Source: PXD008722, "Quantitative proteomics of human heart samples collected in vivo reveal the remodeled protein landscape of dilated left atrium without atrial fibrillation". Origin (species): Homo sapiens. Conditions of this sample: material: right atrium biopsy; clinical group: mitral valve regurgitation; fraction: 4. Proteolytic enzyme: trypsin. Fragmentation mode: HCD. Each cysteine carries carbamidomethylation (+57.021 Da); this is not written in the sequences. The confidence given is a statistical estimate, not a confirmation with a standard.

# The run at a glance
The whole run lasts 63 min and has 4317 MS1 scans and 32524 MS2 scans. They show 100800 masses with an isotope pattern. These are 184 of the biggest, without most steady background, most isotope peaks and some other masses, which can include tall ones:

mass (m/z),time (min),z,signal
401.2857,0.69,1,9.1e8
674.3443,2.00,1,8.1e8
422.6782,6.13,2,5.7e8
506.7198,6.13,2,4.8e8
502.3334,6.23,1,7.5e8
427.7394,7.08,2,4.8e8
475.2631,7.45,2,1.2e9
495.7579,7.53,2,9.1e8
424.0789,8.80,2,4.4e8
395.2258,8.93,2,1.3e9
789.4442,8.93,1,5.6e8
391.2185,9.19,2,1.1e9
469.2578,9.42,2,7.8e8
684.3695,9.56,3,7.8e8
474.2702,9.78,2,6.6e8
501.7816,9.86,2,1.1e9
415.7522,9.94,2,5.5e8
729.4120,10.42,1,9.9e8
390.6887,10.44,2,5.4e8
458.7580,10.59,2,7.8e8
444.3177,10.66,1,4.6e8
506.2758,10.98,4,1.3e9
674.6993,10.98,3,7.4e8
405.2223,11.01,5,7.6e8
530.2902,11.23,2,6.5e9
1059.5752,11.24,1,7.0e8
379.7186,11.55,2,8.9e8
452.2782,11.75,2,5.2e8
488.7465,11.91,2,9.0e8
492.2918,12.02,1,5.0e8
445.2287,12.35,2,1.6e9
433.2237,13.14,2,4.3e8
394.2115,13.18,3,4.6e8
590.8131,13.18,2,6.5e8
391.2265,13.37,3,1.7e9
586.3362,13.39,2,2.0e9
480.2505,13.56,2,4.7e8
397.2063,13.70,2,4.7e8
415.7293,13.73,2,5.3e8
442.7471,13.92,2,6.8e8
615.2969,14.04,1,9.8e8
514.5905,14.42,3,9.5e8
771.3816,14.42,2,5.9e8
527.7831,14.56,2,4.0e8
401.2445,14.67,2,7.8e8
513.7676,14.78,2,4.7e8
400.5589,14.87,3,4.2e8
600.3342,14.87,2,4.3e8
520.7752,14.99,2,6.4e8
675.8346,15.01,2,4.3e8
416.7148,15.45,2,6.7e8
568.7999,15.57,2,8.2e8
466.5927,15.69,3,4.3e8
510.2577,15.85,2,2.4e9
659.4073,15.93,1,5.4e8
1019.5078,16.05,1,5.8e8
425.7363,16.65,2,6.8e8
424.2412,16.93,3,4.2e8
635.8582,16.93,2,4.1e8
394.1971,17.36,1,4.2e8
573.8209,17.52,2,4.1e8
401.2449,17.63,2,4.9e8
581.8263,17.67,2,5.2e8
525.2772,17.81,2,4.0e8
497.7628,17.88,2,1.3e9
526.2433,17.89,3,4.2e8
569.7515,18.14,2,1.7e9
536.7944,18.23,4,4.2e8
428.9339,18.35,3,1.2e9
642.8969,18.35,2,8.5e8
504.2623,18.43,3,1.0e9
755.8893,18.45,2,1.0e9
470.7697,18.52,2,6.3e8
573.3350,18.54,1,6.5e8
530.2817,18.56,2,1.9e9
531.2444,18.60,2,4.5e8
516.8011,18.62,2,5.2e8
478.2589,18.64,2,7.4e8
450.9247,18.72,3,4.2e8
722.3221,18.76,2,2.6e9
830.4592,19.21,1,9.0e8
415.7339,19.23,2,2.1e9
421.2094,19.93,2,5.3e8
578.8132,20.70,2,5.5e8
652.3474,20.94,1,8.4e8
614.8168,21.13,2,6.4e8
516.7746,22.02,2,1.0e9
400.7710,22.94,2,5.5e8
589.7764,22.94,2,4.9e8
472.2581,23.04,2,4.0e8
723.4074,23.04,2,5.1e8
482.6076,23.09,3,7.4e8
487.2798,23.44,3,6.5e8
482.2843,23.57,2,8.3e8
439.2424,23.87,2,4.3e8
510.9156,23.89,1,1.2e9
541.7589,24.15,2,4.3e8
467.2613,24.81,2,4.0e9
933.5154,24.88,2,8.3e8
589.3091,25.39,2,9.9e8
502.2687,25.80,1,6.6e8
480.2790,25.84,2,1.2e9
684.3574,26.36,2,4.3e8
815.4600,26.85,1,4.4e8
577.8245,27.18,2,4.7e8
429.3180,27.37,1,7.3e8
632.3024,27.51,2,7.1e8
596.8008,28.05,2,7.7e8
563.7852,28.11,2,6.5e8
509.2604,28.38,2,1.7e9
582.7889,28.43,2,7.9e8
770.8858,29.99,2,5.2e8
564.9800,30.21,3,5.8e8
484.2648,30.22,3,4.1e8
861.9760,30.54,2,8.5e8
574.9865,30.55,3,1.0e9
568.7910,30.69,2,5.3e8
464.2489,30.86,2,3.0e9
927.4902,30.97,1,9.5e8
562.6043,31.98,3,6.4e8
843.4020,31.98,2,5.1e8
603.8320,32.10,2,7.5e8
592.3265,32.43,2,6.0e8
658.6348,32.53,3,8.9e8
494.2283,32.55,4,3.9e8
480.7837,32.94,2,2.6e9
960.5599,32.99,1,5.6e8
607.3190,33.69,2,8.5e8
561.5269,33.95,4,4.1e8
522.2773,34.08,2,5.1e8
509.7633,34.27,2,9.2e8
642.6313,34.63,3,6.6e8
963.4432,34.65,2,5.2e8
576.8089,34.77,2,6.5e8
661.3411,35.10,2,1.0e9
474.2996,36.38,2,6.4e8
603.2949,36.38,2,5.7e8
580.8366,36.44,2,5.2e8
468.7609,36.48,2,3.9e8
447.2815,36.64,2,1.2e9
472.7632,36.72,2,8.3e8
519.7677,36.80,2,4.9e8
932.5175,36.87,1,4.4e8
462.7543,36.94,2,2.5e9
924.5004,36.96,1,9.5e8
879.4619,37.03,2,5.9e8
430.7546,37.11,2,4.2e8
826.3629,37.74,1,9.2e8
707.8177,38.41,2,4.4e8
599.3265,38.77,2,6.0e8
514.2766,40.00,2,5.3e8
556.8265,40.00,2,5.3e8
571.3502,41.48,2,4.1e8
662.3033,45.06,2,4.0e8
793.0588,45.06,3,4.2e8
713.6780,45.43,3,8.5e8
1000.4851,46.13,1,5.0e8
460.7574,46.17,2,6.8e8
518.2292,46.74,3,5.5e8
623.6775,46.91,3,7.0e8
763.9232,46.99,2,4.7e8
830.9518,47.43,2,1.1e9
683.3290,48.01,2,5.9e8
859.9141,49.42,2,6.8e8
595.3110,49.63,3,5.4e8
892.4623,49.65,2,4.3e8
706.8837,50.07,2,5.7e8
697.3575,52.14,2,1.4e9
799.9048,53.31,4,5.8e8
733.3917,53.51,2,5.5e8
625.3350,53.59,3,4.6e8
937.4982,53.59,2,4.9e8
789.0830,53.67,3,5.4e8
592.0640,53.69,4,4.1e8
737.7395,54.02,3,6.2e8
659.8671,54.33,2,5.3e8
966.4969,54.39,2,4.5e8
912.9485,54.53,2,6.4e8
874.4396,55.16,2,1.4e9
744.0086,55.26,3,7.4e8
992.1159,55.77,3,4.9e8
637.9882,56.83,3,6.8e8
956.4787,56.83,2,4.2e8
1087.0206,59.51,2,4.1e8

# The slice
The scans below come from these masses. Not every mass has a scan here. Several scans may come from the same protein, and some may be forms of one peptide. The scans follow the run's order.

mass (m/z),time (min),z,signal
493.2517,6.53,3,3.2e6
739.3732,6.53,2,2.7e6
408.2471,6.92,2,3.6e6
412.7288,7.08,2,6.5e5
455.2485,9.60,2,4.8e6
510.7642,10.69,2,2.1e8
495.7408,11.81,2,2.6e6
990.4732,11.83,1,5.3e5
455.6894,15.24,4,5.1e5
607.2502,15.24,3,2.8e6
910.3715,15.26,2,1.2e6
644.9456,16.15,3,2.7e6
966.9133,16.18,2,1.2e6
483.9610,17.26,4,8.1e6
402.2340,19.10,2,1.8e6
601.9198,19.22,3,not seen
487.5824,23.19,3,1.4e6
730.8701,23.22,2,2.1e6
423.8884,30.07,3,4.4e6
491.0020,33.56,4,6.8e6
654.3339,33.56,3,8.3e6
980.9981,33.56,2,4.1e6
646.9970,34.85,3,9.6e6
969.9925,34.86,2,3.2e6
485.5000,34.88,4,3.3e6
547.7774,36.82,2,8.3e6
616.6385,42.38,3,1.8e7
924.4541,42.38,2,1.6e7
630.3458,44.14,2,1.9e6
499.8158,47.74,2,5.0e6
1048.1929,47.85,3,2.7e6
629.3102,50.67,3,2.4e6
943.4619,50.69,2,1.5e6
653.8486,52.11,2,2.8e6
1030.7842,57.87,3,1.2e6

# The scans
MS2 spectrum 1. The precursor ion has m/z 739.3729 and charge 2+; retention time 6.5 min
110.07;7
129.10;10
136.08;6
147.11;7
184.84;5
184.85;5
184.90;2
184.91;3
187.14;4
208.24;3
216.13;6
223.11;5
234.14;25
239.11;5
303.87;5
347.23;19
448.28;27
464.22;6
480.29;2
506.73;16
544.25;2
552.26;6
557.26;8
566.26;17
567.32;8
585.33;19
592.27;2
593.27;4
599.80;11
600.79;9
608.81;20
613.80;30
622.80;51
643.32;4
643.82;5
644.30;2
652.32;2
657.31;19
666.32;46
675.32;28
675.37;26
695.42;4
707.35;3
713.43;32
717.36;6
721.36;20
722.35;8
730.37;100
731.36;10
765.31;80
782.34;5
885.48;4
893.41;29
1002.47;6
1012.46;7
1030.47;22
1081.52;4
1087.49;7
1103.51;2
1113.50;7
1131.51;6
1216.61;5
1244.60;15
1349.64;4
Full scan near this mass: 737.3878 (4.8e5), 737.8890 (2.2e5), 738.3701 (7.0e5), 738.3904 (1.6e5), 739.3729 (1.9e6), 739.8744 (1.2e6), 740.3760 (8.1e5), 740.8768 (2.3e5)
Peak labels: 147.11 y1 +K | 234.14 y2 +S | 347.23 y3 +L | 448.28 y4 +T | 585.33 y5 +H | 713.43 y6 +K | 885.48 y8 +GD | 464.22 b4 | 593.27 b5 +E | 765.31 b7 +GD | 893.41 b8 +K | 1030.47 b9 +H | 1131.51 b10 +T | 566.26 b10 2+ | 1244.60 b11 +L | 622.80 b11 2+ | 666.32 b12 2+ +S | 129.10 y1-H2O | 216.13 y2-H2O | 567.32 y5-H2O | 695.42 y6-H2O | 1012.46 b9-H2O | 506.73 b9-H2O 2+ | 1113.50 b10-H2O | 557.26 b10-H2O 2+ | 613.80 b11-H2O 2+ | 657.31 b12-H2O 2+ | 223.11 a2 | 1002.47 a9 | 1216.61 a11 | 730.37 parent-H2O 2+ | 239.11 internal HT | 480.29 internal KHTL | 110.07 imm H | 136.08 imm Y
Top hit: YSGREGDKHTLSK (firm, 99%)

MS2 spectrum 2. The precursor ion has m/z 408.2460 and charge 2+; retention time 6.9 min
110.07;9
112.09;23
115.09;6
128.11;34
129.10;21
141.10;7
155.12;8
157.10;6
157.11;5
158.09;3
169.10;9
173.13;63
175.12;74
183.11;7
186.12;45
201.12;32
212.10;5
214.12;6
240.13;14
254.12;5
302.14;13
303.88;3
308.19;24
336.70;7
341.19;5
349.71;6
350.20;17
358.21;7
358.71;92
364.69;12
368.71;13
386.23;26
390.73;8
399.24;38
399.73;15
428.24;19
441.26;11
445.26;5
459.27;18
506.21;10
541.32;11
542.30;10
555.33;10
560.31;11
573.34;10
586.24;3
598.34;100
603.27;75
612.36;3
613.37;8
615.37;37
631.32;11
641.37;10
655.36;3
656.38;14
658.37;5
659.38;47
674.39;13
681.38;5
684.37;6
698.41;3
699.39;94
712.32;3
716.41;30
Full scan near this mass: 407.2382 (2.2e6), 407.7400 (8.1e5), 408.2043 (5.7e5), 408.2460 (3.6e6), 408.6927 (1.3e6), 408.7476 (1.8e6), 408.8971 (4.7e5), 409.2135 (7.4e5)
Peak labels: 175.12 y1 +R | 445.26 y3 +NR | 615.37 y5 +GL | 308.19 y5 2+ | 716.41 y6 +T | 358.71 y6 2+ | 201.12 b2 +VT | 641.37 b6 | 157.11 y1-H2O | 158.09 y1-NH3 | 428.24 y3-NH3 | 541.32 y4-NH3 | 598.34 y5-NH3 | 698.41 y6-H2O | 699.39 y6-NH3 | 349.71 y6-H2O 2+ | 350.20 y6-NH3 2+ | 183.11 b2-H2O | 240.13 b3-H2O | 173.13 a2 | 613.37 a6 | 399.24 parent-H2O 2+ | 399.73 parent-NH3 2+ | 441.26 internal GLNR | 112.09 imm R-NH3
Top hit: VTGLNRR (good, 90%)

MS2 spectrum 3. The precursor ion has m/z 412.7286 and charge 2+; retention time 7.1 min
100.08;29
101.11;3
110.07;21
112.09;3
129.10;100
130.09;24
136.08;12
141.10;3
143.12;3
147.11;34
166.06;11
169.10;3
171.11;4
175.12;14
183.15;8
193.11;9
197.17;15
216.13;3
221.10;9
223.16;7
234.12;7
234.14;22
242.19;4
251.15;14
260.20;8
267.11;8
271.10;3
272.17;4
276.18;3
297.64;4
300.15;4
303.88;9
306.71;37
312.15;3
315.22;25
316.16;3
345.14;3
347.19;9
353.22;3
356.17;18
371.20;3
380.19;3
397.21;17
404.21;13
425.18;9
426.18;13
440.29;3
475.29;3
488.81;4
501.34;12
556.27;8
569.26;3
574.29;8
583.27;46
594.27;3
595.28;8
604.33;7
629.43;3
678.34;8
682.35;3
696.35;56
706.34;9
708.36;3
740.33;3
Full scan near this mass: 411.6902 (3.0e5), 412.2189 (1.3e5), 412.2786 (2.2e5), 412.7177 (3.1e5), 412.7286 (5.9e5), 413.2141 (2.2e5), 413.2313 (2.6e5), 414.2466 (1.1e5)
Peak labels: 147.11 y1 +K | 234.14 y2 +S | 397.21 y3 +Y | 583.27 y5 +GE | 696.35 y6 +L | 242.19 b2 +KL | 678.34 b6 | 129.10 y1-H2O | 130.09 y1-NH3 | 216.13 y2-H2O | 574.29 b5-NH3 | 101.11 a1 | 404.21 parent-NH3 2+ | 300.15 internal LGE | 136.08 imm Y
Top hit: KLGEYSK (firm, 99%)

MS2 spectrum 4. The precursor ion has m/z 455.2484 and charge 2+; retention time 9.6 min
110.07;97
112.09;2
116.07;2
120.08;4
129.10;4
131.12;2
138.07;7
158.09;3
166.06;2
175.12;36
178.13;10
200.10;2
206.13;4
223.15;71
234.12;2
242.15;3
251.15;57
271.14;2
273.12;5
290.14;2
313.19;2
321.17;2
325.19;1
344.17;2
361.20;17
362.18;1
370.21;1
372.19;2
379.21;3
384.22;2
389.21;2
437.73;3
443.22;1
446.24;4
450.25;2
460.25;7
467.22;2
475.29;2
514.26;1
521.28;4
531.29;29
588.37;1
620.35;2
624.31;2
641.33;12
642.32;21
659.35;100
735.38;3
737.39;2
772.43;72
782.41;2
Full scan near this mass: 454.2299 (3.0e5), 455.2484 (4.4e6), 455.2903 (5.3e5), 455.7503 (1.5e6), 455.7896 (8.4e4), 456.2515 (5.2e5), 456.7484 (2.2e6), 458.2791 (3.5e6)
Peak labels: 175.12 y1 +R | 290.14 y2 +D | 389.21 y3 +V | 460.25 y4 +A | 531.29 y5 +A | 659.35 y6 +Q | 772.43 y7 +L | 251.15 b2 +HL | 379.21 b3 +Q | 450.25 b4 +A | 521.28 b5 +A | 620.35 b6 +V | 735.38 b7 +D | 158.09 y1-NH3 | 273.12 y2-NH3 | 372.19 y3-NH3 | 443.22 y4-NH3 | 514.26 y5-NH3 | 641.33 y6-H2O | 642.32 y6-NH3 | 321.17 y6-H2O 2+ | 361.20 b3-H2O | 362.18 b3-NH3 | 223.15 a2 | 446.24 parent-H2O 2+ | 200.10 internal QA | 242.15 internal LQ | 271.14 internal QAA | 313.19 internal LQA | 370.21 internal QAAV | 384.22 internal LQAA | 110.07 imm H | 112.09 imm R-NH3
Top hit: HLQAAVDR (firm, 99%)

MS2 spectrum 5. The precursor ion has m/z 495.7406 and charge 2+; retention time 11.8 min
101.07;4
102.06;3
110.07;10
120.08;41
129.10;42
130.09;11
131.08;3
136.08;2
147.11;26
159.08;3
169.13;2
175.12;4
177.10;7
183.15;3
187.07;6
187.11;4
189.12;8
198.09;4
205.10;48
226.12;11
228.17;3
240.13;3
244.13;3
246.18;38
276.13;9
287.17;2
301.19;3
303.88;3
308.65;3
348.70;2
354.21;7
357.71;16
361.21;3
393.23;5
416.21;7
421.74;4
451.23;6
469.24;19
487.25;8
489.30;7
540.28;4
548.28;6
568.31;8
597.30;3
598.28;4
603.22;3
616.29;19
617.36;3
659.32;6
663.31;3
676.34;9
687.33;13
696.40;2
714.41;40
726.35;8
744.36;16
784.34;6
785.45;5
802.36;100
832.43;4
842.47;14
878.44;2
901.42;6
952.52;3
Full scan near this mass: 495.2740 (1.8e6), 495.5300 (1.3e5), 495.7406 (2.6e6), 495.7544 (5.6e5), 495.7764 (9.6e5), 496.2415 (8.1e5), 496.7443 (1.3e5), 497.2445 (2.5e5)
Peak labels: 189.12 y2 +VA | 301.19 b3 +KAT | 416.21 b4 +D | 487.25 b5 +A | 244.13 b5 2+ | 616.29 b6 +E | 308.65 b6 2+ | 687.33 b7 +A | 802.36 b8 +D | 901.42 b9 +V | 469.24 b5-H2O | 598.28 b6-H2O | 784.34 b8-H2O | 102.06 imm E
Top hit: KATDAEADVA (firm, 99%)

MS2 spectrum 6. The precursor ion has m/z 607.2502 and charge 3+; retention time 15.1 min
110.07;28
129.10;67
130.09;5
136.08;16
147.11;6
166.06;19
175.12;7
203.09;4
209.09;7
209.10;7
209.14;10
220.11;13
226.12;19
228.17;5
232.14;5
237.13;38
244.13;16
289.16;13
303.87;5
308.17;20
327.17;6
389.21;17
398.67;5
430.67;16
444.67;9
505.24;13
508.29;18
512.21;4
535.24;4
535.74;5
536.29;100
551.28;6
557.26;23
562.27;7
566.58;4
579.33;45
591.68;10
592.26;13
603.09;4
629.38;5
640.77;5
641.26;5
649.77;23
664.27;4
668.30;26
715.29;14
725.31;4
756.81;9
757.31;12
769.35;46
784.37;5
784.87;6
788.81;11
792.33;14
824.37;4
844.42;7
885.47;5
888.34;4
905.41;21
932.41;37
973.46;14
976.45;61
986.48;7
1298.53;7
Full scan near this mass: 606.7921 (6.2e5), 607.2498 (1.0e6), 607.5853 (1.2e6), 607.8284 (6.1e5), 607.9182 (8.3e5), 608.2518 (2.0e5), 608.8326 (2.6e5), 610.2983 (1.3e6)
Peak labels: 175.12 y1 +R | 289.16 y2 +N | 505.24 y4 +SE | 668.30 y5 +Y | 769.35 y6 +T | 932.41 y7 +Y | 535.24 y8 2+ +H | 592.26 y10 2+ +GG | 1298.53 y11 +N(deam) | 649.77 y11 2+ | 715.29 y12 2+ +M | 788.81 y13 2+ +M(ox) | 244.13 b2 +DK | 888.34 b8 | 444.67 b8 2+ | 640.77 y11-H2O 2+ | 641.26 y11-NH3 2+ | 756.81 y13-CH4SO 2+ | 226.12 b2-H2O | 327.17 b3-CH4SO | 110.07 imm H | 136.08 imm Y | 535.74 y8 2+ 13C | 757.31 y13-CH4SO 2+ 13C
Top hit: DKM(ox)MN(deam)GGHYTYSENR (good, 90%); or DKMM(ox)N(deam)GGHYTYSENR (speculative, 5%)
These differ only in where the modification sits.

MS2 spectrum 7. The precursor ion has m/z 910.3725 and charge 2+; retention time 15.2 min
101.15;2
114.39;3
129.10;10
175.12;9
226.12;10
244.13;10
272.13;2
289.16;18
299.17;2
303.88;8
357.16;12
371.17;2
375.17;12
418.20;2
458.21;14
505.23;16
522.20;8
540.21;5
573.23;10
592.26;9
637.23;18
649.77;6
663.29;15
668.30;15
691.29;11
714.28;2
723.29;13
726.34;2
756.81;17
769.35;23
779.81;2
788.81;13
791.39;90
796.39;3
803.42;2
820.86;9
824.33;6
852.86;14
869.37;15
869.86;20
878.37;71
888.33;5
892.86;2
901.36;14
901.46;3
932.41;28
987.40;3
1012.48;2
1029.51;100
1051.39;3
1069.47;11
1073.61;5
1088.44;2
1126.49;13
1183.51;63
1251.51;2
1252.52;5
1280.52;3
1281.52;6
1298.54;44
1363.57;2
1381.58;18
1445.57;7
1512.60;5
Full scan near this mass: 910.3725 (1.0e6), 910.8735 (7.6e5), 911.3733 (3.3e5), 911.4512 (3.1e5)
The same neutral mass as scan 6, in a different charge state and at about the same time. A modification may sit on another residue here, which would move the fragments between the two sites. The peaks in common include scan 6's y4, y5, y6, y7, y10 2+, y11, y11 2+ and y13 2+.
Peak labels: 175.12 y1 +R | 289.16 y2 +N | 418.20 y3 +E | 505.23 y4 +S | 668.30 y5 +Y | 769.35 y6 +T | 932.41 y7 +Y | 1069.47 y8 +H | 1126.49 y9 +G | 1183.51 y10 +G | 592.26 y10 2+ | 1298.54 y11 +N(deam) | 649.77 y11 2+ | 1445.57 y12 +M(ox) | 723.29 y12 2+ | 788.81 y13 2+ +M | 852.86 y14 2+ +K | 244.13 b2 +DK | 375.17 b3 +M | 522.20 b4 +M(ox) | 637.23 b5 +N(deam) | 888.33 b8 +GGH | 1051.39 b9 +Y | 272.13 y2-NH3 | 1280.52 y11-H2O | 1281.52 y11-NH3 | 1381.58 y12-CH4SO | 691.29 y12-CH4SO 2+ | 714.28 y12-H2O 2+ | 756.81 y13-CH4SO 2+ | 779.81 y13-H2O 2+ | 820.86 y14-CH4SO 2+ | 226.12 b2-H2O | 357.16 b3-H2O | 458.21 b4-CH4SO | 573.23 b5-CH4SO | 824.33 b8-CH4SO | 987.40 b9-CH4SO | 1088.44 b10-CH4SO | 1251.51 b11-CH4SO | 878.37 parent-CH4SO 2+ | 901.36 parent-H2O 2+
Top hit: DKMM(ox)N(deam)GGHYTYSENR (firm, 99%)

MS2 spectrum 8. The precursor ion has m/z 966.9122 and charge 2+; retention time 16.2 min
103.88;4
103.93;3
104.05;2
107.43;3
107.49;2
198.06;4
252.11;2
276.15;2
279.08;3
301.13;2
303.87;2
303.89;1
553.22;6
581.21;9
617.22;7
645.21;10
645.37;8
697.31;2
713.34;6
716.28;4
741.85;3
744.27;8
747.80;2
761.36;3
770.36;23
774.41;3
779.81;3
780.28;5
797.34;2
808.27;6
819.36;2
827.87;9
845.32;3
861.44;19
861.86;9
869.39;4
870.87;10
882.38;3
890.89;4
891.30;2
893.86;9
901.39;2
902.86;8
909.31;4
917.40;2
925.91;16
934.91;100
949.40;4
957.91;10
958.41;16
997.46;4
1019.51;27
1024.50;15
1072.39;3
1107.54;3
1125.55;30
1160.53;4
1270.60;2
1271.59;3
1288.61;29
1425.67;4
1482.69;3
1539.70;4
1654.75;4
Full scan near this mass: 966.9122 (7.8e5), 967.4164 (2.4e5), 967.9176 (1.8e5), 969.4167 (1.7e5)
Peak labels: 276.15 y2 +EK | 645.37 y5 +NRV | 774.41 y6 +E | 861.44 y7 +S | 1024.50 y8 +Y | 1125.55 y9 +T | 1288.61 y10 +Y | 1425.67 y11 +H | 713.34 y11 2+ | 1482.69 y12 +G | 741.85 y12 2+ | 1539.70 y13 +G | 770.36 y13 2+ | 1654.75 y14 +N(deam) | 827.87 y14 2+ | 901.39 y15 2+ +M(ox) | 279.08 b2 +MM(ox) | 645.21 b6 | 808.27 b7 +Y | 909.31 b8 +T | 1072.39 b9 +Y | 779.81 b13 2+ | 893.86 b15 2+ +VE | 1107.54 y9-H2O | 1270.60 y10-H2O | 1271.59 y10-NH3 | 761.36 y13-H2O 2+ | 819.36 y14-NH3 2+ | 869.39 y15-CH4SO 2+ | 581.21 b6-CH4SO | 744.27 b7-CH4SO | 845.32 b8-CH4SO | 891.30 b8-H2O | 617.22 a6 | 780.28 a7 | 934.91 parent-CH4SO 2+ | 957.91 parent-H2O 2+ | 958.41 parent-NH3 2+ | 252.11 internal GGH | 301.13 internal HY | 104.05 imm M
Top hit: MM(ox)N(deam)GGHYTYSENRVEK (good, 95%)

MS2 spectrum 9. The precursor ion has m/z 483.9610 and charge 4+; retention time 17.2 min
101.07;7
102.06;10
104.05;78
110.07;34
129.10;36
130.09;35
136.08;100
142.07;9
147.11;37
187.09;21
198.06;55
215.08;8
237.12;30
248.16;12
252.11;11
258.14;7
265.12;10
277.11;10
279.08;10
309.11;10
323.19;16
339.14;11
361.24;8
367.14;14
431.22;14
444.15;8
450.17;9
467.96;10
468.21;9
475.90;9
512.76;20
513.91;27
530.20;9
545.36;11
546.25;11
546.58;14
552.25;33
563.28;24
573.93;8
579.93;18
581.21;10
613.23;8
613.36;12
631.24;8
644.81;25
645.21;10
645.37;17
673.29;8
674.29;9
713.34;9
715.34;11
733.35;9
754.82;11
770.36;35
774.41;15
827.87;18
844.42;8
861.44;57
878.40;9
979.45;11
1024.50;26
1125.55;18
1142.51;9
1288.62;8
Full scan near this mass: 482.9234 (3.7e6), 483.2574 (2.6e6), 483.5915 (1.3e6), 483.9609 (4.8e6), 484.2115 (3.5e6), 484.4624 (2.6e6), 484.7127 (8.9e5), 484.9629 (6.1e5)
The same neutral mass as scan 8, in a different charge state. A modification may sit on another residue here, which would move the fragments between the two sites. The peaks in common include that scan's y6, y7, y8, y9, y10, y11 2+, y13 2+ and y14 2+.
Peak labels: 147.11 y1 +K | 645.37 y5 | 323.19 y5 2+ | 774.41 y6 +E | 861.44 y7 +S | 431.22 y7 2+ | 1024.50 y8 +Y | 512.76 y8 2+ | 1125.55 y9 +T | 563.28 y9 2+ | 1288.62 y10 +Y | 644.81 y10 2+ | 713.34 y11 2+ +H | 475.90 y11 3+ | 770.36 y13 2+ +GG | 513.91 y13 3+ | 827.87 y14 2+ +N(deam) | 552.25 y14 3+ | 279.08 b2 +M(ox)M | 645.21 b6 | 129.10 y1-H2O | 130.09 y1-NH3 | 258.14 y2-H2O | 844.42 y7-NH3 | 733.35 y12-NH3 2+ | 215.08 b2-CH4SO | 444.15 b5-CH4SO | 581.21 b6-CH4SO | 467.96 parent-CH4SO 4+ | 237.12 internal YT-CO | 252.11 internal GGH | 265.12 internal YT | 367.14 internal N(deam)GGH | 102.06 imm E | 104.05 imm M | 110.07 imm H | 136.08 imm Y | 468.21 parent-CH4SO 4+ 13C
Top hit: M(ox)MN(deam)GGHYTYSENRVEK (fair, 65%); or MM(ox)N(deam)GGHYTYSENRVEK (speculative, 30%)
These differ only in where the modification sits.

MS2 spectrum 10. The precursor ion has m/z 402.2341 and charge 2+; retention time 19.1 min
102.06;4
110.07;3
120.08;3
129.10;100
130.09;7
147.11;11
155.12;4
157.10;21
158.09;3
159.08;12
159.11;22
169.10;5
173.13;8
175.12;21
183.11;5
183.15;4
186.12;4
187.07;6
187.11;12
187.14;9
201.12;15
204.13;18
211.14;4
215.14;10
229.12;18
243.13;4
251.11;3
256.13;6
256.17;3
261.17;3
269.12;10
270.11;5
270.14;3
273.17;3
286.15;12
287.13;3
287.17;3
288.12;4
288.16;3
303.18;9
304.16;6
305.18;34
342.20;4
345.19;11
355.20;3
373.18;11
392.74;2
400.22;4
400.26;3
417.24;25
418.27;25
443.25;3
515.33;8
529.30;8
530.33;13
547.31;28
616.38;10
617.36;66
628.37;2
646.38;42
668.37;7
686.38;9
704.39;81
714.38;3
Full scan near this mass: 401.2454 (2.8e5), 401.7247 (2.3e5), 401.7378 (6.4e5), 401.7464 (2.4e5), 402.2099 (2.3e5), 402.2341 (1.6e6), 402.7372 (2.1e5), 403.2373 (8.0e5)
Peak labels: 175.12 y1 +R | 304.16 y2 +E | 417.24 y3 +I | 530.33 y4 +L | 617.36 y5 +S | 704.39 y6 +S | 187.11 b2 +VS | 158.09 y1-NH3 | 286.15 y2-H2O | 287.13 y2-NH3 | 400.22 y3-NH3 | 686.38 y6-H2O | 169.10 b2-H2O | 256.13 b3-H2O | 159.11 a2 | 270.14 internal SSL-H2O | 288.16 internal SSL | 443.25 internal SLIE | 102.06 imm E
Top hit: VSSLIER (firm, 98%)

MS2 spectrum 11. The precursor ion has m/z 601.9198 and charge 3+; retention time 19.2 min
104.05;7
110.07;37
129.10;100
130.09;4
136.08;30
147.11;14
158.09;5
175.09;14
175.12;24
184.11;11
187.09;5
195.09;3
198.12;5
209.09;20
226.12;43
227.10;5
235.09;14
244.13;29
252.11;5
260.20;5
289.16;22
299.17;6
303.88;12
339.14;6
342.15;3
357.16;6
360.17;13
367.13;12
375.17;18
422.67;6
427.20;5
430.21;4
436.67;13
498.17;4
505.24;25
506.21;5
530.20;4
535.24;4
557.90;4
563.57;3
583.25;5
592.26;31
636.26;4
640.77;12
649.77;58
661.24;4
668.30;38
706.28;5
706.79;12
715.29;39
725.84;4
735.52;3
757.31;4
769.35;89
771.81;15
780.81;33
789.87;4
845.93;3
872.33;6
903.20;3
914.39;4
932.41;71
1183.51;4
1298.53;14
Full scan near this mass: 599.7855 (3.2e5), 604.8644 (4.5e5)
Compared with scan 6, the neutral mass is about 15.99 Da lighter. The peaks in common include that scan's y5, y6, y7, y8 2+, y10 2+, y11, y11 2+ and y12 2+. Shifted by that mass, divided by the ion's charge: scan 6's b8 to 872.33, b8 2+ to 436.67, y13 2+ to 780.81.
Peak labels: 175.12 y1 +R | 289.16 y2 +N | 505.24 y4 +SE | 668.30 y5 +Y | 769.35 y6 +T | 932.41 y7 +Y | 535.24 y8 2+ +H | 1183.51 y10 +GG | 592.26 y10 2+ | 1298.53 y11 +N(deam) | 649.77 y11 2+ | 715.29 y12 2+ +M | 780.81 y13 2+ +M | 563.57 y14 3+ +K | 244.13 b2 +DK | 375.17 b3 +M | 506.21 b4 +M | 872.33 b8 | 436.67 b8 2+ | 158.09 y1-NH3 | 914.39 y7-H2O | 583.25 y10-H2O 2+ | 640.77 y11-H2O 2+ | 706.28 y12-H2O 2+ | 771.81 y13-H2O 2+ | 226.12 b2-H2O | 227.10 b2-NH3 | 357.16 b3-H2O | 195.09 internal GH | 252.11 internal GGH | 367.13 internal N(deam)GGH | 104.05 imm M | 110.07 imm H | 136.08 imm Y
Top hit: DKMMN(deam)GGHYTYSENR (firm, 99%)

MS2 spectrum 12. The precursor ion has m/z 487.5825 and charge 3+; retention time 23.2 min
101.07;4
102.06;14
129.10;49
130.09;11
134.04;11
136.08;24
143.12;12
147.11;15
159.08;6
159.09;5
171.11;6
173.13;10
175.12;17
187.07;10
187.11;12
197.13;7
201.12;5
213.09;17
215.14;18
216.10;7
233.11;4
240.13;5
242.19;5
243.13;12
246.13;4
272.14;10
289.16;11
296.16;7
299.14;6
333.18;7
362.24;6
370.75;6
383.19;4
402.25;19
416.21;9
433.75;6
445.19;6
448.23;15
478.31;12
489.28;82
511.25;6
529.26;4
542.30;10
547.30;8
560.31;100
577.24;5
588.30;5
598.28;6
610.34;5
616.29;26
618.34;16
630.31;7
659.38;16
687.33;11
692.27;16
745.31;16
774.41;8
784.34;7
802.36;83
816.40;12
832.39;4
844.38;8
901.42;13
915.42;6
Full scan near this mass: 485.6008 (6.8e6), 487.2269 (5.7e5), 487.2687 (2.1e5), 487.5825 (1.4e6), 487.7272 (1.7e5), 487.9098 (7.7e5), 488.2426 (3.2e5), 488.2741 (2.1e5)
Against scan 5, the neutral mass is about 470.26 Da heavier. Shared peaks include scan 5's b4, b6, b7, b8 and b9. Moved by the same mass: scan 5's y2 to 659.38 (y6 here).
Peak labels: 175.12 y1 +R | 289.16 y2 +N | 402.25 y3 +L | 489.28 y4 +S | 560.31 y5 +A | 659.38 y6 +V | 774.41 y7 +D | 416.21 b4 | 616.29 b6 +AE | 687.33 b7 +A | 802.36 b8 +D | 901.42 b9 +V | 272.14 y2-NH3 | 542.30 y5-H2O | 598.28 b6-H2O | 784.34 b8-H2O | 588.30 a6 | 143.12 internal VA-CO | 159.08 internal AS | 171.11 internal VA | 173.13 internal SL-CO | 187.07 internal DA | 201.12 internal SL | 102.06 imm E
Top hit: KATDAEADVASLNR (firm, 99%)

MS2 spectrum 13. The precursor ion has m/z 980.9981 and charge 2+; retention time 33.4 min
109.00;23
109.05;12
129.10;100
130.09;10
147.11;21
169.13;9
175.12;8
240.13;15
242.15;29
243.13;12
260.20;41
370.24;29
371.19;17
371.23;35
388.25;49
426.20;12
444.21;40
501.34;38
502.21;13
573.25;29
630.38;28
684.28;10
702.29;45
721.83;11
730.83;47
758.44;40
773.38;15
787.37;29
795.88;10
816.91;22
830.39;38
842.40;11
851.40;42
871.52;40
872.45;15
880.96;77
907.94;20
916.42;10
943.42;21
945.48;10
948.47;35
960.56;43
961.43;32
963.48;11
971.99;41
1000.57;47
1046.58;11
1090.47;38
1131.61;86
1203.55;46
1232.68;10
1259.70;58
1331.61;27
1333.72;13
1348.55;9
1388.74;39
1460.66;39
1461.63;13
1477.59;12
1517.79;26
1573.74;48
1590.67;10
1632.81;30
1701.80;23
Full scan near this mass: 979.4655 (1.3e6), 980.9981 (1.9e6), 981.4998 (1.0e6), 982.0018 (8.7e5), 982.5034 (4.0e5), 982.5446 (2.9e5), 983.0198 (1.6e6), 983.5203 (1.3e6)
Peak labels: 147.11 y1 +K | 260.20 y2 +L | 388.25 y3 +Q | 501.34 y4 +I | 630.38 y5 +E | 758.44 y6 +Q | 871.52 y7 +I | 1000.57 y8 +E | 1131.61 y9 +M | 1259.70 y10 +K | 1388.74 y11 +E | 1517.79 y12 +E | 1632.81 y13 +D | 816.91 y13 2+ | 880.96 y14 2+ +K | 945.48 y15 2+ +Q(deam) | 444.21 b4 | 573.25 b5 +E | 702.29 b6 +E | 830.39 b7 +K | 961.43 b8 +M | 1090.47 b9 +E | 1203.55 b10 +I | 1331.61 b11 +Q | 1460.66 b12 +E | 730.83 b12 2+ | 1573.74 b13 +I | 787.37 b13 2+ | 1701.80 b14 +Q | 851.40 b14 2+ | 907.94 b15 2+ +L | 129.10 y1-H2O | 130.09 y1-NH3 | 370.24 y3-H2O | 371.23 y3-NH3 | 872.45 y14-NH3 2+ | 426.20 b4-H2O | 684.28 b6-H2O | 943.42 b8-H2O | 721.83 b12-H2O 2+ | 842.40 b14-H2O 2+ | 971.99 parent-H2O 2+ | 242.15 internal IQ | 243.13 internal EI | 371.19 internal EIQ | 502.21 internal Q(deam)KDE
Top hit: AQ(deam)KDEEKMEIQEIQLK (firm, 99%)

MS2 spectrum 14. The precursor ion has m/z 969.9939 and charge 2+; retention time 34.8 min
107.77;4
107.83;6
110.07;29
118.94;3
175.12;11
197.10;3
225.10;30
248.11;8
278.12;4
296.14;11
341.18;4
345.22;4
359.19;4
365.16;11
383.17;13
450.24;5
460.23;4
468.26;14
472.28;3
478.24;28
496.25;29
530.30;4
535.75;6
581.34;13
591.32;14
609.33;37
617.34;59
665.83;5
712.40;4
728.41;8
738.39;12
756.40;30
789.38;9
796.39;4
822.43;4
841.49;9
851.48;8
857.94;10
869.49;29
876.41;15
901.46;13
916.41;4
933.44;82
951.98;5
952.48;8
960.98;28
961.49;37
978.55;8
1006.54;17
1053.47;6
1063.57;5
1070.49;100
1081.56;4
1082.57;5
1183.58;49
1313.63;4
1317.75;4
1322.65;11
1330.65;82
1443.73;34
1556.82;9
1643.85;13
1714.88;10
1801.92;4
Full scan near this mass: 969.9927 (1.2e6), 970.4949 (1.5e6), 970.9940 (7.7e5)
Peak labels: 175.12 y1 +R | 345.22 y3 +GL | 530.30 y5 +GQ | 617.34 y6 +S | 789.38 y8 +GD | 876.41 y9 +S | 933.44 y10 +G | 1070.49 y11 +H | 535.75 y11 2+ | 1183.58 y12 +L | 1330.65 y13 +F | 665.83 y13 2+ | 1443.73 y14 +I | 1556.82 y15 +L | 1643.85 y16 +S | 822.43 y16 2+ | 1714.88 y17 +A | 857.94 y17 2+ | 1801.92 y18 +S | 901.46 y18 2+ | 225.10 b2 +HS | 296.14 b3 +A | 383.17 b4 +S | 496.25 b5 +L | 609.33 b6 +I | 756.40 b7 +F | 869.49 b8 +L | 1006.54 b9 +H | 1063.57 b10 +G | 1322.65 b13 +SGD | 916.41 y10-NH3 | 1053.47 y11-NH3 | 278.12 b3-H2O | 365.16 b4-H2O | 478.24 b5-H2O | 591.32 b6-H2O | 738.39 b7-H2O | 851.48 b8-H2O | 197.10 a2 | 468.26 a5 | 581.34 a6 | 728.41 a7 | 841.49 a8 | 978.55 a9 | 960.98 parent-H2O 2+ | 961.49 parent-NH3 2+ | 359.19 internal SASL | 110.07 imm H
Top hit: HSASLIFLHGSGDSGQGLR (firm, 99%)

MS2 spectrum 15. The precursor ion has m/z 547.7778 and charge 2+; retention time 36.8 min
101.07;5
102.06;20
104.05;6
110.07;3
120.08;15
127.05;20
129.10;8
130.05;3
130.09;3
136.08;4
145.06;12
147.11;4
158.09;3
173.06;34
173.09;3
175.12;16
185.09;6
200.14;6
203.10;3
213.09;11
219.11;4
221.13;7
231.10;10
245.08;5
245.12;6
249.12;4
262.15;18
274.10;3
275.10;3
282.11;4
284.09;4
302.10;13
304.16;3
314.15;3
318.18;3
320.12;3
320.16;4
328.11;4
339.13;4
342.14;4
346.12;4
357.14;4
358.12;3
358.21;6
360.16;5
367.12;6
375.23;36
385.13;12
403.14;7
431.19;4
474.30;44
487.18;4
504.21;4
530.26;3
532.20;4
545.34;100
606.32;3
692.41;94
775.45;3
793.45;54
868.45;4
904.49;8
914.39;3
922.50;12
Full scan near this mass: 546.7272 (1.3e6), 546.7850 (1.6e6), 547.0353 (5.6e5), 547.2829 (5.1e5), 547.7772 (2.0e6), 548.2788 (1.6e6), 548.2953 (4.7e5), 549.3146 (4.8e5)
Peak labels: 175.12 y1 +R | 262.15 y2 +S | 375.23 y3 +L | 474.30 y4 +V | 545.34 y5 +A | 692.41 y6 +F | 793.45 y7 +T | 922.50 y8 +E | 173.06 b2 +GD | 302.10 b3 +E | 403.14 b4 +T | 158.09 y1-NH3 | 245.12 y2-NH3 | 358.21 y3-NH3 | 775.45 y7-H2O | 904.49 y8-H2O | 284.09 b3-H2O | 385.13 b4-H2O | 532.20 b5-H2O | 145.06 a2 | 274.10 a3 | 203.10 internal ET-CO | 213.09 internal ET-H2O | 219.11 internal FA | 221.13 internal TF-CO | 231.10 internal ET | 245.08 internal DE | 249.12 internal TF | 318.18 internal FAV | 320.16 internal TFA | 328.11 internal DET-H2O | 346.12 internal DET | 102.06 imm E | 120.08 imm F
Top hit: GDETFAVLSR (firm, 99%)

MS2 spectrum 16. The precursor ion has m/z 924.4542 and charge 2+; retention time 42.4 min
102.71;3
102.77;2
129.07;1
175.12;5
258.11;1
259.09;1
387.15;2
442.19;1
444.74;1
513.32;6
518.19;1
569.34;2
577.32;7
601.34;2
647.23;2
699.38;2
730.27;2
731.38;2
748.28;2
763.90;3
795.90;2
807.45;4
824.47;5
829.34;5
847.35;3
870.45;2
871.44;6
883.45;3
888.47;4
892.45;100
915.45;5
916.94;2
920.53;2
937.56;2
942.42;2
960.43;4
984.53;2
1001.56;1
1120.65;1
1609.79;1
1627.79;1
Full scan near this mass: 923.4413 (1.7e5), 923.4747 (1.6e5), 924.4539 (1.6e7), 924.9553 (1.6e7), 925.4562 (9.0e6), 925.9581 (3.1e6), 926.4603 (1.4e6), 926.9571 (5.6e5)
Peak labels: 175.12 y1 +R | 577.32 y4 +VM(ox)R | 888.47 y7 +PVD | 1001.56 y8 +I | 601.34 y10 2+ +TV | 731.38 y12 2+ +ME | 795.90 y13 2+ +E | 129.07 b2 +GA | 258.11 b3 +E | 387.15 b4 +E | 518.19 b5 +M | 647.23 b6 +E | 748.28 b7 +T | 847.35 b8 +V | 960.43 b9 +I | 513.32 y4-CH4SO | 824.47 y7-CH4SO | 871.44 y7-NH3 | 937.56 y8-CH4SO | 984.53 y8-NH3 | 569.34 y10-CH4SO 2+ | 699.38 y12-CH4SO 2+ | 763.90 y13-CH4SO 2+ | 730.27 b7-H2O | 829.34 b8-H2O | 942.42 b9-H2O | 1609.79 b15-CH4SO | 892.45 parent-CH4SO 2+ | 915.45 parent-H2O 2+
Top hit: GAEEMETVIPVDVM(ox)RR (firm, 99%)

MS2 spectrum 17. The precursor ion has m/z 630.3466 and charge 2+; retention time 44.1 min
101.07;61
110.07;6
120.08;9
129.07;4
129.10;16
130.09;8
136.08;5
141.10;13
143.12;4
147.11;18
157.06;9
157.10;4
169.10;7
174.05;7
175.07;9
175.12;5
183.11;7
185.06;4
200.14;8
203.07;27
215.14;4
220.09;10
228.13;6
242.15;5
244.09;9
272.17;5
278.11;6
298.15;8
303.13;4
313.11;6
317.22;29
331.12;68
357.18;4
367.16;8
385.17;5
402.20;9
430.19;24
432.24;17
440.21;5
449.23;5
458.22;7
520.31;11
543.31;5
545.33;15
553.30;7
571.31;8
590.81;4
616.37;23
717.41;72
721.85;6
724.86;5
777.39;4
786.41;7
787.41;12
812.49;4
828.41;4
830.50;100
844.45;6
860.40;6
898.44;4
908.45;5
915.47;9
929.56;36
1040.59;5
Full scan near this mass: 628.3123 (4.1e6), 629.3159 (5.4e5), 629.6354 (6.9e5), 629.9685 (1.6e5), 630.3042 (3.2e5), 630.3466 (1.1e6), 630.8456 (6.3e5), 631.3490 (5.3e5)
Peak labels: 147.11 y1 +K | 317.22 y3 +GI | 432.24 y4 +N(deam) | 545.33 y5 +I | 616.37 y6 +A | 717.41 y7 +T | 830.50 y8 +I | 929.56 y9 +V | 203.07 b2 +SD | 331.12 b3 +Q | 430.19 b4 +V | 129.10 y1-H2O | 130.09 y1-NH3 | 812.49 y8-H2O | 1040.59 y10-NH3 | 520.31 y10-H2O 2+ | 185.06 b2-H2O | 313.11 b3-H2O | 175.07 a2 | 303.13 a3 | 402.20 a4 | 200.14 internal QV-CO | 215.14 internal IT | 228.13 internal QV | 244.09 internal DQ | 357.18 internal AIN(deam)G | 101.07 imm Q
Top hit: SDQVITAIN(deam)GIK (firm, 99%)

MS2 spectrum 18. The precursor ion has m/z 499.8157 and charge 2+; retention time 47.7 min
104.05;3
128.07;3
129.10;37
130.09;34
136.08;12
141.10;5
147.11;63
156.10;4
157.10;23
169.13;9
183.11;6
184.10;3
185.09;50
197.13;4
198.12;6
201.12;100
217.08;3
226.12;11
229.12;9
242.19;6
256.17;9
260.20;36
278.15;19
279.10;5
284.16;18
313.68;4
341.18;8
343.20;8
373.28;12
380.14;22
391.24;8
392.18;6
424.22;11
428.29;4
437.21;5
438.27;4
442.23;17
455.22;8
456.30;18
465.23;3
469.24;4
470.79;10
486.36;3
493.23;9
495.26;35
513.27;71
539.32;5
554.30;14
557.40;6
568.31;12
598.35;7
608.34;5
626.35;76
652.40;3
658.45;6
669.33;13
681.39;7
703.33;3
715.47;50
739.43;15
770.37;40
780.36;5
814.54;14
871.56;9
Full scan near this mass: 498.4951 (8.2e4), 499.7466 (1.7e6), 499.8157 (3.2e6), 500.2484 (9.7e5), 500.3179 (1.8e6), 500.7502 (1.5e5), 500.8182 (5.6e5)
Peak labels: 147.11 y1 +K | 260.20 y2 +I | 373.28 y3 +I | 486.36 y4 +L | 557.40 y5 +A | 715.47 y7 +AS | 197.13 b2 +VP | 284.16 b3 +S | 442.23 b5 +AS | 513.27 b6 +A | 626.35 b7 +L | 739.43 b8 +I | 129.10 y1-H2O | 130.09 y1-NH3 | 242.19 y2-H2O | 424.22 b5-H2O | 495.26 b6-H2O | 608.34 b7-H2O | 169.13 a2 | 256.17 a3 | 598.35 a7 | 157.10 internal PS-CO | 185.09 internal PS | 343.20 internal ASAL
Top hit: VPSASALIIK (fair, 75%); or PVSASALIIK (speculative, 25%)
The peaks leave doubt about the order of one residue pair.

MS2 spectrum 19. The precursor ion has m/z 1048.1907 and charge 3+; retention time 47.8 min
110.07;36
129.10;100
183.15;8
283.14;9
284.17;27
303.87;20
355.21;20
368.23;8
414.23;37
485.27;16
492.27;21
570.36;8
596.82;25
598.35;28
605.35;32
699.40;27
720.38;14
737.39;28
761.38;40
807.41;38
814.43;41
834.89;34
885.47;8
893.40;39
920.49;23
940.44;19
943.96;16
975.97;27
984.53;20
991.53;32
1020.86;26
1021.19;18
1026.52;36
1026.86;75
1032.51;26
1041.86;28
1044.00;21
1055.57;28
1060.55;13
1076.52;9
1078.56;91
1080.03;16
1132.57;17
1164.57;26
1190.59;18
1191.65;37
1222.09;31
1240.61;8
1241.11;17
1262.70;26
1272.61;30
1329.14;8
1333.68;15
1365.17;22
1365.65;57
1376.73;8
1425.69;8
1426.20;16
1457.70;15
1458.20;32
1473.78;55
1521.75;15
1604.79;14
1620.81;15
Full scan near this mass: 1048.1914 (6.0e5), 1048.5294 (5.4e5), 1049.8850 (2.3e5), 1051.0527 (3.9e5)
Peak labels: none made
Top hit: no peptide assigned

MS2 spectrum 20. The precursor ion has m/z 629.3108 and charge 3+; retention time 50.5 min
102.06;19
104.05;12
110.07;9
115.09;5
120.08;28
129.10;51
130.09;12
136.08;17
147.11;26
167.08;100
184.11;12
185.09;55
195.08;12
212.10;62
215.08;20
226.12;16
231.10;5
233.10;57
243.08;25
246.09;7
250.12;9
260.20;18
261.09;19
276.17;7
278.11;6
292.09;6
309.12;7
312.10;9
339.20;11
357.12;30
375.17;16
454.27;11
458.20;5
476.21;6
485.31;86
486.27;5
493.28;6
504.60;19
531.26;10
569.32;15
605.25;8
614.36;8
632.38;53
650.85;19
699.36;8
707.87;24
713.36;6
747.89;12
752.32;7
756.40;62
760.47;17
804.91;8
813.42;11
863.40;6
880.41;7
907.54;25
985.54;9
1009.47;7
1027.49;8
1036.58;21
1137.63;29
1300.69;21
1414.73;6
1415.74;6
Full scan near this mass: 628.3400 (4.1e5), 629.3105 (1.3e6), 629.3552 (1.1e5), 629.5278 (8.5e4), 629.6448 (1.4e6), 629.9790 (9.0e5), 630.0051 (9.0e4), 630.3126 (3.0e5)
Peak labels: 147.11 y1 +K | 260.20 y2 +I | 485.31 y4 +PQ | 632.38 y5 +F | 760.47 y6 +K | 907.54 y7 +F | 454.27 y7 2+ | 1036.58 y8 +E | 1137.63 y9 +T | 569.32 y9 2+ | 1300.69 y10 +Y | 650.85 y10 2+ | 1414.73 y11 +N | 707.87 y11 2+ | 756.40 y12 2+ +P | 504.60 y12 3+ | 813.42 y13 2+ +N | 261.09 b2 +EM | 129.10 y1-H2O | 130.09 y1-NH3 | 699.36 y11-NH3 2+ | 747.89 y12-NH3 2+ | 804.91 y13-NH3 2+ | 243.08 b2-H2O | 357.12 b3-H2O | 102.06 a1 | 233.10 a2 | 184.11 internal NP-CO | 212.10 internal NP | 226.12 internal PQ | 231.10 internal TE | 246.09 internal MN | 250.12 internal NY-CO | 276.17 internal FK | 278.11 internal NY | 339.20 internal PQI | 375.17 internal PNY | 476.21 internal PNYT | 486.27 internal FPQI | 605.25 internal PNYTE | 752.32 internal PNYTEF | 104.05 imm M | 120.08 imm F | 136.08 imm Y | 1415.74 y11 13C
Top hit: EMNPNYTEFKFPQIK (firm, 99%)

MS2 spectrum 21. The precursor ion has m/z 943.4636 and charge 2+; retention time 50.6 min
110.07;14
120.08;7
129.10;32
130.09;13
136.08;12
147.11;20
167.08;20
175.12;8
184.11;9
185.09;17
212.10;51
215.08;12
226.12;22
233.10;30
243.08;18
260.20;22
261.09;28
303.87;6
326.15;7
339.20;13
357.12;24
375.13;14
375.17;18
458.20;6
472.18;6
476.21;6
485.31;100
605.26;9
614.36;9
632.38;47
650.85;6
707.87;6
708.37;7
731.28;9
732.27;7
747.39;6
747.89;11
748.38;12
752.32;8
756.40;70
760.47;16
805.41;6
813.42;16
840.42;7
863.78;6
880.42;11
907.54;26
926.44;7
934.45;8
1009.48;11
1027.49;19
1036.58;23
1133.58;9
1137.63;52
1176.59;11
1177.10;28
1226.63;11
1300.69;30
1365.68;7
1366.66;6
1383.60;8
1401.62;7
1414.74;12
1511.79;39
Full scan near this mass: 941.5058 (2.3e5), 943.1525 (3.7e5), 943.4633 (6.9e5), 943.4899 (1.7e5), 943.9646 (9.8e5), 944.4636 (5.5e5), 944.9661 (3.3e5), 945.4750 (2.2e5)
The same neutral mass as scan 20, at another charge and at about the same time. Recurring here: scan 20's y8, y9, y10, y10 2+, y11, y11 2+, y12 2+ and y13 2+.
Peak labels: 147.11 y1 +K | 260.20 y2 +I | 485.31 y4 +PQ | 632.38 y5 +F | 760.47 y6 +K | 907.54 y7 +F | 1036.58 y8 +E | 1137.63 y9 +T | 1300.69 y10 +Y | 650.85 y10 2+ | 1414.74 y11 +N | 707.87 y11 2+ | 1511.79 y12 +P | 756.40 y12 2+ | 813.42 y13 2+ +N | 261.09 b2 +EM | 375.13 b3 +N | 472.18 b4 +P | 1401.62 b11 | 129.10 y1-H2O | 130.09 y1-NH3 | 747.39 y12-H2O 2+ | 747.89 y12-NH3 2+ | 243.08 b2-H2O | 357.12 b3-H2O | 731.28 b6-H2O | 732.27 b6-NH3 | 1383.60 b11-H2O | 233.10 a2 | 934.45 parent-H2O 2+ | 184.11 internal NP-CO | 212.10 internal NP | 226.12 internal PQ | 326.15 internal NPN | 339.20 internal PQI | 375.17 internal PNY | 476.21 internal PNYT | 605.26 internal PNYTE | 752.32 internal PNYTEF | 120.08 imm F | 136.08 imm Y | 708.37 y11 2+ 13C | 748.38 y12-NH3 2+ 13C
Top hit: EMNPNYTEFKFPQIK (firm, 99%)

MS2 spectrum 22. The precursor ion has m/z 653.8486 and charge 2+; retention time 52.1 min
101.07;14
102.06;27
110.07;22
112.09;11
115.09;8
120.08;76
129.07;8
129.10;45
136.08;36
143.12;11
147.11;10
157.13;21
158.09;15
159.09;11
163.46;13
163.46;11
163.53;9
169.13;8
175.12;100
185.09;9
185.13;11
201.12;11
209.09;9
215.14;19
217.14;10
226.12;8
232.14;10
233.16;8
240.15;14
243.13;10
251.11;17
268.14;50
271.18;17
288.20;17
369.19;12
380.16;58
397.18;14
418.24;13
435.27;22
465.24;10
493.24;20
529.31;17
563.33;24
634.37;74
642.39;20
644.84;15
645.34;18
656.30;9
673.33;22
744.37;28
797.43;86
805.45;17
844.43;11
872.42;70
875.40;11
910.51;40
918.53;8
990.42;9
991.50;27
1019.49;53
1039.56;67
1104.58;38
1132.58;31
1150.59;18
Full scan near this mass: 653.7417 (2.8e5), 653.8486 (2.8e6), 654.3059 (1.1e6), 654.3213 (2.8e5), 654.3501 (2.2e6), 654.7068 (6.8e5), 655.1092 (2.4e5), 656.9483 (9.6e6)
Peak labels: 175.12 y1 +R | 288.20 y2 +L | 435.27 y3 +F | 563.33 y4 +Q | 634.37 y5 +A | 797.43 y6 +Y | 910.51 y7 +L | 1039.56 y8 +E | 268.14 b2 +(pyro)-QR | 397.18 b3 +E | 673.33 b5 +LY | 744.37 b6 +A | 872.42 b7 +Q | 1019.49 b8 +F | 1132.58 b9 +L | 158.09 y1-NH3 | 271.18 y2-NH3 | 418.24 y3-NH3 | 251.11 b2-NH3 | 380.16 b3-NH3 | 493.24 b4-NH3 | 656.30 b5-NH3 | 240.15 a2 | 369.19 a3 | 844.43 a7 | 991.50 a8 | 1104.58 a9 | 644.84 parent-H2O 2+ | 645.34 parent-NH3 2+ | 215.14 internal EL-CO | 243.13 internal EL | 101.07 imm Q | 102.06 imm E | 112.09 imm R-NH3 | 120.08 imm F | 136.08 imm Y
Top hit: (pyro)-QRELYAQFLR (firm, 99%)

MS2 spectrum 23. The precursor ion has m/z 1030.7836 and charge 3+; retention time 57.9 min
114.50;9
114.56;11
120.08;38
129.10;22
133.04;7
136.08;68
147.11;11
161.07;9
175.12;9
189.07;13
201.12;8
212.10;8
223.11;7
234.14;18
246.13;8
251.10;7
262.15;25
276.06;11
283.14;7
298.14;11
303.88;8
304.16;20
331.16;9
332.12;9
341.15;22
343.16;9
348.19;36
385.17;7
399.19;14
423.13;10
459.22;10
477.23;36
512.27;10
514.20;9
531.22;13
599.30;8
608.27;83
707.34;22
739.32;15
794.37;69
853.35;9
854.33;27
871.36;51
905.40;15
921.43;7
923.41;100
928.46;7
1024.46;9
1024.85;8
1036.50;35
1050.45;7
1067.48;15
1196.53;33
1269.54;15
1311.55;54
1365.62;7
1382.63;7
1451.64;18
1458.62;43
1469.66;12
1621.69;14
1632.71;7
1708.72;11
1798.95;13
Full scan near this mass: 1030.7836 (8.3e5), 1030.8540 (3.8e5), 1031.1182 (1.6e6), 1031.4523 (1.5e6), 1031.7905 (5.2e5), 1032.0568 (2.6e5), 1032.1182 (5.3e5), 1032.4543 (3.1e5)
Peak labels: 147.11 y1 +K | 234.14 y2 +S | 348.19 y3 +N | 477.23 y4 +E | 608.27 y5 +M | 707.34 y6 +V | 794.37 y7 +S | 923.41 y8 +E | 1036.50 y9 +I | 1196.53 y10 +C | 1311.55 y11 +D | 1458.62 y12 +F | 1621.69 y13 +Y | 1708.72 y14 +S | 1451.64 y25 2+ | 189.07 b2 +GM | 531.22 b5 +LDN | 871.36 b8 +PNE | 1067.48 b10 +PV | 1269.54 b12 +SD | 1382.63 b13 +L | 1469.66 b14 +S | 1632.71 b15 +Y | 129.10 y1-H2O | 331.16 y3-NH3 | 459.22 y4-H2O | 905.40 y8-H2O | 514.20 b5-NH3 | 853.35 b8-H2O | 854.33 b8-NH3 | 1050.45 b10-NH3 | 161.07 a2 | 201.12 internal LS | 212.10 internal NP | 223.11 internal SY-CO | 251.10 internal SY | 276.06 internal DC | 341.15 internal PNE | 343.16 internal LDN | 399.19 internal PVSD | 423.13 internal FDC | 512.27 internal PVSDL | 599.30 internal PVSDLS | 120.08 imm F | 133.04 imm C(cam) | 136.08 imm Y
Top hit: GMLDNPNEPVSDLSYFDCIESVMENSK (firm, 99%)

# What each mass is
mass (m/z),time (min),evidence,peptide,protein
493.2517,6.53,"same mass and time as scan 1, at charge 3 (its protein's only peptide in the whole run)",YSGREGDKHTLSK,S100A6 (rests on one peptide)
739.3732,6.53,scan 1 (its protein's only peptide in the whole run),YSGREGDKHTLSK,S100A6 (rests on one peptide)
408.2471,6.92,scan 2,VTGLNRR,PNPT1
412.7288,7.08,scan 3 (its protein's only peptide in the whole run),KLGEYSK,BIRC6 (rests on one peptide)
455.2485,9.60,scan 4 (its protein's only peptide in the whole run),HLQAAVDR,BICD2 (rests on one peptide)
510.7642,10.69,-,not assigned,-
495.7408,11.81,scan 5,KATDAEADVA,TPM1 (or a close relative)
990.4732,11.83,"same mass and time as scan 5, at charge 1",KATDAEADVA,TPM1 (or a close relative)
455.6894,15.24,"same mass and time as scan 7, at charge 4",DKMM(ox)N(deam)GGHYTYSENR,PARK7
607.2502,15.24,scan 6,DKM(ox)MN(deam)GGHYTYSENR (site uncertain),PARK7
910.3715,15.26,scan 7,DKMM(ox)N(deam)GGHYTYSENR,PARK7
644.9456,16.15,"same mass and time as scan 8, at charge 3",MM(ox)N(deam)GGHYTYSENRVEK,PARK7
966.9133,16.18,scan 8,MM(ox)N(deam)GGHYTYSENRVEK,PARK7
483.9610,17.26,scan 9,M(ox)MN(deam)GGHYTYSENRVEK (site uncertain),PARK7
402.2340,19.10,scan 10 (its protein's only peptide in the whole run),VSSLIER,PDIA5 (rests on one peptide)
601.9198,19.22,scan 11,DKMMN(deam)GGHYTYSENR,PARK7
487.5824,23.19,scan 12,KATDAEADVASLNR,TPM1 (or a close relative)
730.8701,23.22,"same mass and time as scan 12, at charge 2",KATDAEADVASLNR,TPM1 (or a close relative)
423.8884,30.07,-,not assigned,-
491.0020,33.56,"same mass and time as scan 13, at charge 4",AQ(deam)KDEEKMEIQEIQLK,TPM1
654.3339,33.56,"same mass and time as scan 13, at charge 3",AQ(deam)KDEEKMEIQEIQLK,TPM1
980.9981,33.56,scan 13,AQ(deam)KDEEKMEIQEIQLK,TPM1
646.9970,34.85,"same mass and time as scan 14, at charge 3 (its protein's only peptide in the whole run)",HSASLIFLHGSGDSGQGLR,LYPLAL1 (rests on one peptide)
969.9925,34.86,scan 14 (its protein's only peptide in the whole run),HSASLIFLHGSGDSGQGLR,LYPLAL1 (rests on one peptide)
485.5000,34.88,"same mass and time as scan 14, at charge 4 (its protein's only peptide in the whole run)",HSASLIFLHGSGDSGQGLR,LYPLAL1 (rests on one peptide)
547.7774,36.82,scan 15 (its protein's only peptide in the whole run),GDETFAVLSR,NT5DC2 (rests on one peptide)
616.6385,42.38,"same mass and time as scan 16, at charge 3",GAEEMETVIPVDVM(ox)RR,PARK7
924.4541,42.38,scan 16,GAEEMETVIPVDVM(ox)RR,PARK7
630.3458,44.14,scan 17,SDQVITAIN(deam)GIK,PNPT1
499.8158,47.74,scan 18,VPSASALIIK (uncertain),"RPL12, if the peptide is right"
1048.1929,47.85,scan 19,not assigned,-
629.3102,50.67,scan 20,EMNPNYTEFKFPQIK,GSK3B (or a close relative)
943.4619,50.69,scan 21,EMNPNYTEFKFPQIK,GSK3B (or a close relative)
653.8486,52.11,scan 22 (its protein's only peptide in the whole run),(pyro)-QRELYAQFLR,TBC1D13 (rests on one peptide)
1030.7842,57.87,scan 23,GMLDNPNEPVSDLSYFDCIESVMENSK,TLN2

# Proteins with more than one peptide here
- Scans 2 and 17: 2 peptides of Polyribonucleotide nucleotidyltransferase 1, mitochondrial (PNPT1, Q8TCS8). These scans cover residues 408-419 and 440-446 of its 783 residues.
- Scans 5, 12 and 13: 3 peptides of Tropomyosin alpha-1 chain (TPM1, P09493). These scans cover residues 77-90 and 134-149 of its 284 residues. 2 of the peptides could also come from a close relative.
- Scans 6, 7, 8, 9, 11 and 16: 3 peptides of Parkinson disease protein 7 (PARK7, Q99497). These scans cover residues 13-28 and 131-148 of its 189 residues.